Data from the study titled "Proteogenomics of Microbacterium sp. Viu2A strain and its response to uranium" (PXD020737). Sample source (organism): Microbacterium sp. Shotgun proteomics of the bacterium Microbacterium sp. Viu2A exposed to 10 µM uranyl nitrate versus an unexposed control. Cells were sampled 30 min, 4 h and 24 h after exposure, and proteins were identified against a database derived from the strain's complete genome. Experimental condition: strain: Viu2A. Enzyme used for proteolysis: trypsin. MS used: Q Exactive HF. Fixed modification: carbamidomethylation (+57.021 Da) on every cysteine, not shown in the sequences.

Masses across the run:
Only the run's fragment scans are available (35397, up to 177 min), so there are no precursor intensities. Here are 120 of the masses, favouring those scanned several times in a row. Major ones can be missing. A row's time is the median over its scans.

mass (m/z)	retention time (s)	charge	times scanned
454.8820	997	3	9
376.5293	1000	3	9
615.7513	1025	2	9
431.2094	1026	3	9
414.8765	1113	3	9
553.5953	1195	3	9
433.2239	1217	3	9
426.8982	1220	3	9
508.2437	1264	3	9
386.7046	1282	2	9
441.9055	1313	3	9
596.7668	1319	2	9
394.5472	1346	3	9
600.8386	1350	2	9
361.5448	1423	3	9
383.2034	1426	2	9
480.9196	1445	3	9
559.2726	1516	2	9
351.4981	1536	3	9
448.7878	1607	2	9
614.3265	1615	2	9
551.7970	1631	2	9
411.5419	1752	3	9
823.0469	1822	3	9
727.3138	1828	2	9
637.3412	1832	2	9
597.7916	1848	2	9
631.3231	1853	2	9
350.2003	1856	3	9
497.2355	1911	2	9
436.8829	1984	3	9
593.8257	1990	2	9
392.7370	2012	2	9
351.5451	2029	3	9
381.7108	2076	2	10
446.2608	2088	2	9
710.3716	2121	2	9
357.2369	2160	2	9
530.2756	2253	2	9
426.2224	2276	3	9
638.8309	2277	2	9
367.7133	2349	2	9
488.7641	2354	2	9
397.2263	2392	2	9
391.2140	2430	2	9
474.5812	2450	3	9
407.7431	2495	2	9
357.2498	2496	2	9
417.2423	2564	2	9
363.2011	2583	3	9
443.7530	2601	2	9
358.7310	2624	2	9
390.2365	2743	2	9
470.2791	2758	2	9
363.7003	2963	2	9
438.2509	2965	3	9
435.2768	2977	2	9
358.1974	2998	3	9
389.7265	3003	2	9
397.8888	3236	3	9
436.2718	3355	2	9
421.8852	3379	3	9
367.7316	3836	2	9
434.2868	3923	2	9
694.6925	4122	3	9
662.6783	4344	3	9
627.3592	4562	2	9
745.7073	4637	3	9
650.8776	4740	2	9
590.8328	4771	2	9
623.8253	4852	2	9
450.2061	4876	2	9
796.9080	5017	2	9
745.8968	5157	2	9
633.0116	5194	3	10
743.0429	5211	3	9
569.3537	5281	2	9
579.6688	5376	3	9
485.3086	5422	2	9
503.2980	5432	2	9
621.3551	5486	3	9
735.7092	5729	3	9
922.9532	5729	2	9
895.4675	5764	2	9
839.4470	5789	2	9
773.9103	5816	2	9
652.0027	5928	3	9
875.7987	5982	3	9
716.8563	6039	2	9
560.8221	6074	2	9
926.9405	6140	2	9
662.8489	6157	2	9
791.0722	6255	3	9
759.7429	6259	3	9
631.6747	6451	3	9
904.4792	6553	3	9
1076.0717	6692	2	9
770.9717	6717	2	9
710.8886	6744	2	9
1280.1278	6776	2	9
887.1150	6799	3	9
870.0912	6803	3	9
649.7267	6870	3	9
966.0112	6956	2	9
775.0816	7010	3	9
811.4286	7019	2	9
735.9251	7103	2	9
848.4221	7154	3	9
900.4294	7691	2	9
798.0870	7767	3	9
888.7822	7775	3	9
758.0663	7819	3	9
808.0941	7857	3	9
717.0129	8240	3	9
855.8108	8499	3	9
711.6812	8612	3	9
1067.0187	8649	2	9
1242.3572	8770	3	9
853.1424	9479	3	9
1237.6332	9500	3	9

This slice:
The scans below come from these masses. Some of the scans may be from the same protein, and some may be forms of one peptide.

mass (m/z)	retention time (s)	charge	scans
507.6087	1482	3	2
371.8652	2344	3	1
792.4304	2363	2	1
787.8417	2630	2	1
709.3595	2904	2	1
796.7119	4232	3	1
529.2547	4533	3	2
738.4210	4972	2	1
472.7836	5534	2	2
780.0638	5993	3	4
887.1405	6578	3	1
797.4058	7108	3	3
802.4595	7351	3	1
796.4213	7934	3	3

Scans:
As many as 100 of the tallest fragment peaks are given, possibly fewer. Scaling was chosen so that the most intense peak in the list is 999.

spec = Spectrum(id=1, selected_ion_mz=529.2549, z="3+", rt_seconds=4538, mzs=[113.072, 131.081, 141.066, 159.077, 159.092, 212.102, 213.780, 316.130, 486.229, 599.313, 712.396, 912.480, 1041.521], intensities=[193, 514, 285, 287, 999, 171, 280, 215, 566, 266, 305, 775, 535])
ID: GTAEWEAELLDSHK
ID confidence: highly likely
From: Alpha/beta hydrolase (NMQ05_13850, A0ACD4B417, Microbacterium maritypicum)
Assignments: Imm-W 159.092 | y8 912.480 | y4 486.229 | y9 1041.521 | a2 131.081 | y6 712.396 | b2 159.077 | b2-H2O 141.066 | y5 599.313 | int EW 316.130 | b3-H2O 212.102

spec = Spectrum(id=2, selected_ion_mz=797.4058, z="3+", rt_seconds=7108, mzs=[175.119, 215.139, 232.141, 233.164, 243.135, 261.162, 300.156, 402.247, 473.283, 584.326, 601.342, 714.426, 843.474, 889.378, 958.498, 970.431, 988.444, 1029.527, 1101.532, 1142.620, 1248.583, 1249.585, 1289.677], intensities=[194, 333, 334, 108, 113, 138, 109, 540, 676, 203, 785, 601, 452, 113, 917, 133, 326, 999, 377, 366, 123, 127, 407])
ID: EICDEKNVLFIADEIQAGLGR
ID confidence: almost certain
From: ornithine aminotransferase (rocD, A0A4Y4BBV9, Microbacterium maritypicum)
Assignments: y10 1029.527 | y9 958.498 | y6 601.342 | y5 473.283 | y7 714.426 | y4 402.247 | y8 843.474 | y12 1289.677 | b9 1101.532 | y11 1142.620 | y2 232.141 | a2 215.139 | b8 988.444 | y6-NH3 584.326 | y1 175.119 | int LF 261.162 | b8-H2O 970.431 | b10 iso1 1249.585 | b10 1248.583 | b2 243.135 | b7 889.378 | int IAD 300.156 | int LF-CO 233.164

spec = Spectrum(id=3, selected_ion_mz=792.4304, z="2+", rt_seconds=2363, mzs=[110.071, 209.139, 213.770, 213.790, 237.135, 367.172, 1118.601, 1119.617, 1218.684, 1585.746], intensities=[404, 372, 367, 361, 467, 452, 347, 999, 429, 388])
ID: TQHVATLNGTLATTR
ID confidence: about even
From: Serine--tRNA ligase (serS, A0A4Y4B7L3, Microbacterium maritypicum), if the peptide is right
Assignments: b3 367.172 | Imm-H 110.071 | y11 1118.601

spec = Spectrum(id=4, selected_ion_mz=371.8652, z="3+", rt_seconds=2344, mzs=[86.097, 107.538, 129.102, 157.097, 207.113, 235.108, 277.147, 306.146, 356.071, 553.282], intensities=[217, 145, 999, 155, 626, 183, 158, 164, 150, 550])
ID: GVSFAVPHGSR
ID confidence: about even
From: ABC transporter ATP-binding protein (PWF71_11695, A0AAJ5V975, Microbacterium maritypicum), if the peptide is right
Assignments: a2 129.102 | int SF-CO 207.113 | y5 553.282 | int SF 235.108 | int SFA 306.146 | y5++ 277.147 | b2 157.097

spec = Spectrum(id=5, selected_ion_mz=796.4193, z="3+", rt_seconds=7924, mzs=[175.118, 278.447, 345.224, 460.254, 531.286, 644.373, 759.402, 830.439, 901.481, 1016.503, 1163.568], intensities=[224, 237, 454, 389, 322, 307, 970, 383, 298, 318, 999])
ID: VTDGTLTLPVAGVFDAADIADAVR
ID confidence: highly likely
From: Oxidoreductase/dehydrogenase (MLI01_14400, A0A4Y4B402, Microbacterium maritypicum)
Assignments: y11 1163.568 | y7 759.402 | y3 345.224 | y4 460.254 | y8 830.439 | y5 531.286 | y10 1016.503 | y6 644.373 | y9 901.481 | y1 175.118

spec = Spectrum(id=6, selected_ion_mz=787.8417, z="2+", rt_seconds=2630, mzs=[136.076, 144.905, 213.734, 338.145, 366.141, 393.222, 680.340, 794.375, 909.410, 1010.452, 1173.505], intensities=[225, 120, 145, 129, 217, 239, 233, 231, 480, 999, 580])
ID: ENGTYTDNSAEAFR
ID confidence: highly likely
From: Alpha/beta hydrolase (NMQ05_13850, A0ACD4B417, Microbacterium maritypicum)
Assignments: y9 1010.452 | y10 1173.505 | y8 909.410 | y3 393.222 | y6 680.340 | y7 794.375 | Imm-Y 136.076

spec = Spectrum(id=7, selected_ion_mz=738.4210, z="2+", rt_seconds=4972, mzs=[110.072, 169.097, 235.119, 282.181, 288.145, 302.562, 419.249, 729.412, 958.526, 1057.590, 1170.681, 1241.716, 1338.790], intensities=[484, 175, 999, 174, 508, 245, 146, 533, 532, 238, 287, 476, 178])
ID: HPALVAALTEQLGR
ID confidence: highly likely
From: ornithine aminotransferase (rocD, A0A4Y4BBV9, Microbacterium maritypicum)
Assignments: b2 235.119 | parent-H2O++ 729.412 | y9 958.526 | b3-H2O 288.145 | Imm-H 110.072 | y12 1241.716 | y11 1170.681 | y10 1057.590 | y13 1338.790 | int PA 169.097 | int PAL 282.181

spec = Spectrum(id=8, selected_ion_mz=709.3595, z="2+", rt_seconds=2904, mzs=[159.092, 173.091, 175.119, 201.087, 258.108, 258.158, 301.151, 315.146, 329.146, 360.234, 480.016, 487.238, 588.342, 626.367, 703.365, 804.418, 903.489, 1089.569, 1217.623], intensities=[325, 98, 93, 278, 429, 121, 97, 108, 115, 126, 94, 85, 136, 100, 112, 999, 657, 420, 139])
ID: AEGAWVTDVEGKR
ID confidence: almost certain
From: ornithine aminotransferase (rocD, A0A4Y4BBV9, Microbacterium maritypicum)
Assignments: y7 804.418 | y8 903.489 | b3 258.108 | y9 1089.569 | Imm-W 159.092 | b2 201.087 | y11 1217.623 | y5 588.342 | y3 360.234 | b4 329.146 | y6 703.365 | int GAW 315.146 | a2 173.091 | a4 301.151 | y1 175.119

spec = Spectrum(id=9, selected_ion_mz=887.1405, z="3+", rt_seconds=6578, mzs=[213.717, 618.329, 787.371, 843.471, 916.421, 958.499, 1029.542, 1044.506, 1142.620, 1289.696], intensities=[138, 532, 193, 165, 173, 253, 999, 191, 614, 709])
Against scan 2, the neutral mass is about 269.20 Da heavier. Recurring here: that scan's y8, y9, y10, y11 and y12.
ID: IREICDEKNVLFIADEIQAGLGR
ID confidence: highly likely
From: ornithine aminotransferase (rocD, A0A4Y4BBV9, Microbacterium maritypicum)
Assignments: y10 1029.542 | y12 1289.696 | y11 1142.620 | y9 958.499 | b6 787.371 | b8 1044.506 | b7 916.421 | y8 843.471

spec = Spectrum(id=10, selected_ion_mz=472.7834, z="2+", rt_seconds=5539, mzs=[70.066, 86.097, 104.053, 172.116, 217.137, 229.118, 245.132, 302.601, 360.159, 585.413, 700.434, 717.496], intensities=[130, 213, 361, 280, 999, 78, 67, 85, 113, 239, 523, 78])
ID: MIDLALLR
ID confidence: highly likely
From: Serine--tRNA ligase (serS, A0A4Y4B7L3, Microbacterium maritypicum)
Assignments: a2 217.137 | y6 700.434 | Imm-M 104.053 | y5 585.413 | Imm-L/I 86.097 | b3 360.159 | int ID 229.118 | b2 245.132

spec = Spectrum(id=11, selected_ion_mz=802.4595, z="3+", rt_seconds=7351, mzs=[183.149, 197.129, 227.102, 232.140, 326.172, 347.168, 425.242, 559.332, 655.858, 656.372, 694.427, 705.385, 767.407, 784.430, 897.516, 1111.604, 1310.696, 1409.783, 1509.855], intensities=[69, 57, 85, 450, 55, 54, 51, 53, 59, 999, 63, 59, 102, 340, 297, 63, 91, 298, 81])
ID: VPEVLRPYLGGLDVIQPLVDGR
ID confidence: almost certain
From: Serine--tRNA ligase (serS, A0A4Y4B7L3, Microbacterium maritypicum)
Assignments: y6 656.372 | y2 232.140 | y7 784.430 | b13 1409.783 | y8 897.516 | y7-NH3 767.407 | int PE 227.102 | b6 694.427 | y10 1111.604 | b13++ 705.385 | b2 197.129 | b3 326.172 | y3 347.168 | b4 425.242

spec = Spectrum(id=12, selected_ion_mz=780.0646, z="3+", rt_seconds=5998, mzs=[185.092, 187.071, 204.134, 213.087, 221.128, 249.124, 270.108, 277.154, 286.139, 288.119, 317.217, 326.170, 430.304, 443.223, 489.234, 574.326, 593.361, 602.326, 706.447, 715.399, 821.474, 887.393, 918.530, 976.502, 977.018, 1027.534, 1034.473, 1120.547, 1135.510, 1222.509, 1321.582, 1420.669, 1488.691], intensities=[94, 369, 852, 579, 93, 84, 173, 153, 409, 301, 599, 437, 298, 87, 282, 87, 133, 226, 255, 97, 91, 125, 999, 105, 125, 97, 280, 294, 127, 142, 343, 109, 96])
ID: VGETFACDREGVVPDLYLLGK
ID confidence: almost certain
From: ornithine aminotransferase (rocD, A0A4Y4BBV9, Microbacterium maritypicum)
Assignments: y8 918.530 | y2 204.134 | y3 317.217 | int PD 213.087 | int PDL 326.170 | b3 286.139 | int GE 187.071 | b12 1321.582 | int GET 288.119 | y4 430.304 | int PDLY 489.234 | y6 706.447 | int GET-H2O 270.108 | int LY 277.154 | b11 1222.509 | y5 593.361 | b13 1420.669 | y17++ 976.502 | int PDLYLL 715.399 | int PD-CO 185.092 | int TF-CO 221.128 | y7 821.474 | int TF 249.124

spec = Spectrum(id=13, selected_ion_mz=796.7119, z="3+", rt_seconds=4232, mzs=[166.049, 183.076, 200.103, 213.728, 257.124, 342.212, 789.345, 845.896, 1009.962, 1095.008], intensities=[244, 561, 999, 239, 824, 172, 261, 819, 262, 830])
ID: AQGIDNVISTDQDDWREQAAR
ID confidence: highly likely
From: Oxidoreductase/dehydrogenase (MLI01_14400, A0A4Y4B402, Microbacterium maritypicum)
Assignments: b2 200.103 | y19++ 1095.008 | b3 257.124 | y14++ 845.896 | b2-NH3 183.076 | y17++ 1009.962 | y13++ 789.345

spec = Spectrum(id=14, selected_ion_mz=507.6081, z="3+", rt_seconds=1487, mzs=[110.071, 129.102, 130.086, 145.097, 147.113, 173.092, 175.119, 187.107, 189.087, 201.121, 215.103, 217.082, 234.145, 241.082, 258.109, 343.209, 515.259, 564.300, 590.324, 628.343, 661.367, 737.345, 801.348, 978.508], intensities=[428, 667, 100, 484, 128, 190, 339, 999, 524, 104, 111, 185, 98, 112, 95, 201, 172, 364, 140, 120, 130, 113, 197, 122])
ID: not identified

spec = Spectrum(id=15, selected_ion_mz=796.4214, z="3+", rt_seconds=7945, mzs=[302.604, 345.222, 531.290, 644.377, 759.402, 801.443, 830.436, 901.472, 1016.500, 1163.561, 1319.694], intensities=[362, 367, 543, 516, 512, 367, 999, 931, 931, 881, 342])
Same precursor as scan 5 and at about the same time. Recurring here: that scan's y3, y5, y6, y7, y8, y9, y10 and y11.
ID: VTDGTLTLPVAGVFDAADIADAVR
ID confidence: highly likely
From: Oxidoreductase/dehydrogenase (MLI01_14400, A0A4Y4B402, Microbacterium maritypicum)
Assignments: y8 830.436 | y9 901.472 | y10 1016.500 | y11 1163.561 | y5 531.290 | y6 644.377 | y7 759.402 | y3 345.222 | b8 801.443

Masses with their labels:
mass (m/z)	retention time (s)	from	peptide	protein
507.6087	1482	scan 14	not assigned	-
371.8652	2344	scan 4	GVSFAVPHGSR (uncertain)	ABC transporter ATP-binding protein (A0AAJ5V975), if the peptide is right
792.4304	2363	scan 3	TQHVATLNGTLATTR (uncertain)	serS, if the peptide is right
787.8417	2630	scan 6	ENGTYTDNSAEAFR	Alpha/beta hydrolase (A0ACD4B417)
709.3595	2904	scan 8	AEGAWVTDVEGKR	rocD
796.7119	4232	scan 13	AQGIDNVISTDQDDWREQAAR	Oxidoreductase/dehydrogenase (A0A4Y4B402)
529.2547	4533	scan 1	GTAEWEAELLDSHK	Alpha/beta hydrolase (A0ACD4B417)
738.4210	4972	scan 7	HPALVAALTEQLGR	rocD
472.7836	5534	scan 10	MIDLALLR	serS
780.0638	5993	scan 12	VGETFACDREGVVPDLYLLGK	rocD
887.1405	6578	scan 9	IREICDEKNVLFIADEIQAGLGR	rocD
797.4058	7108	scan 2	EICDEKNVLFIADEIQAGLGR	rocD
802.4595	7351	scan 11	VPEVLRPYLGGLDVIQPLVDGR	serS
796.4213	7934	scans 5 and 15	VTDGTLTLPVAGVFDAADIADAVR	Oxidoreductase/dehydrogenase (A0A4Y4B402)

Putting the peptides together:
- Scans 1 and 6: 2 peptides of Alpha/beta hydrolase (NMQ05_13850, A0ACD4B417, Microbacterium maritypicum). These scans cover residues 177-190 and 375-388 of its 517 residues.
- Scans 2, 7, 8, 9 and 12: 5 peptides of ornithine aminotransferase (rocD, A0A4Y4BBV9, Microbacterium maritypicum). These scans cover residues 30-42, 59-72 and 213-256 of its 401 residues.
- Scans 5, 13 and 15: 2 peptides of Oxidoreductase/dehydrogenase (MLI01_14400, A0A4Y4B402, Microbacterium maritypicum). These scans cover residues 182-202 and 287-310 of its 325 residues.
- Scans 10 and 11: 2 peptides of Serine--tRNA ligase (serS, A0A4Y4B7L3, Microbacterium maritypicum). These scans cover residues 1-8 and 414-435 of its 438 residues. Scan 3 may belong here too.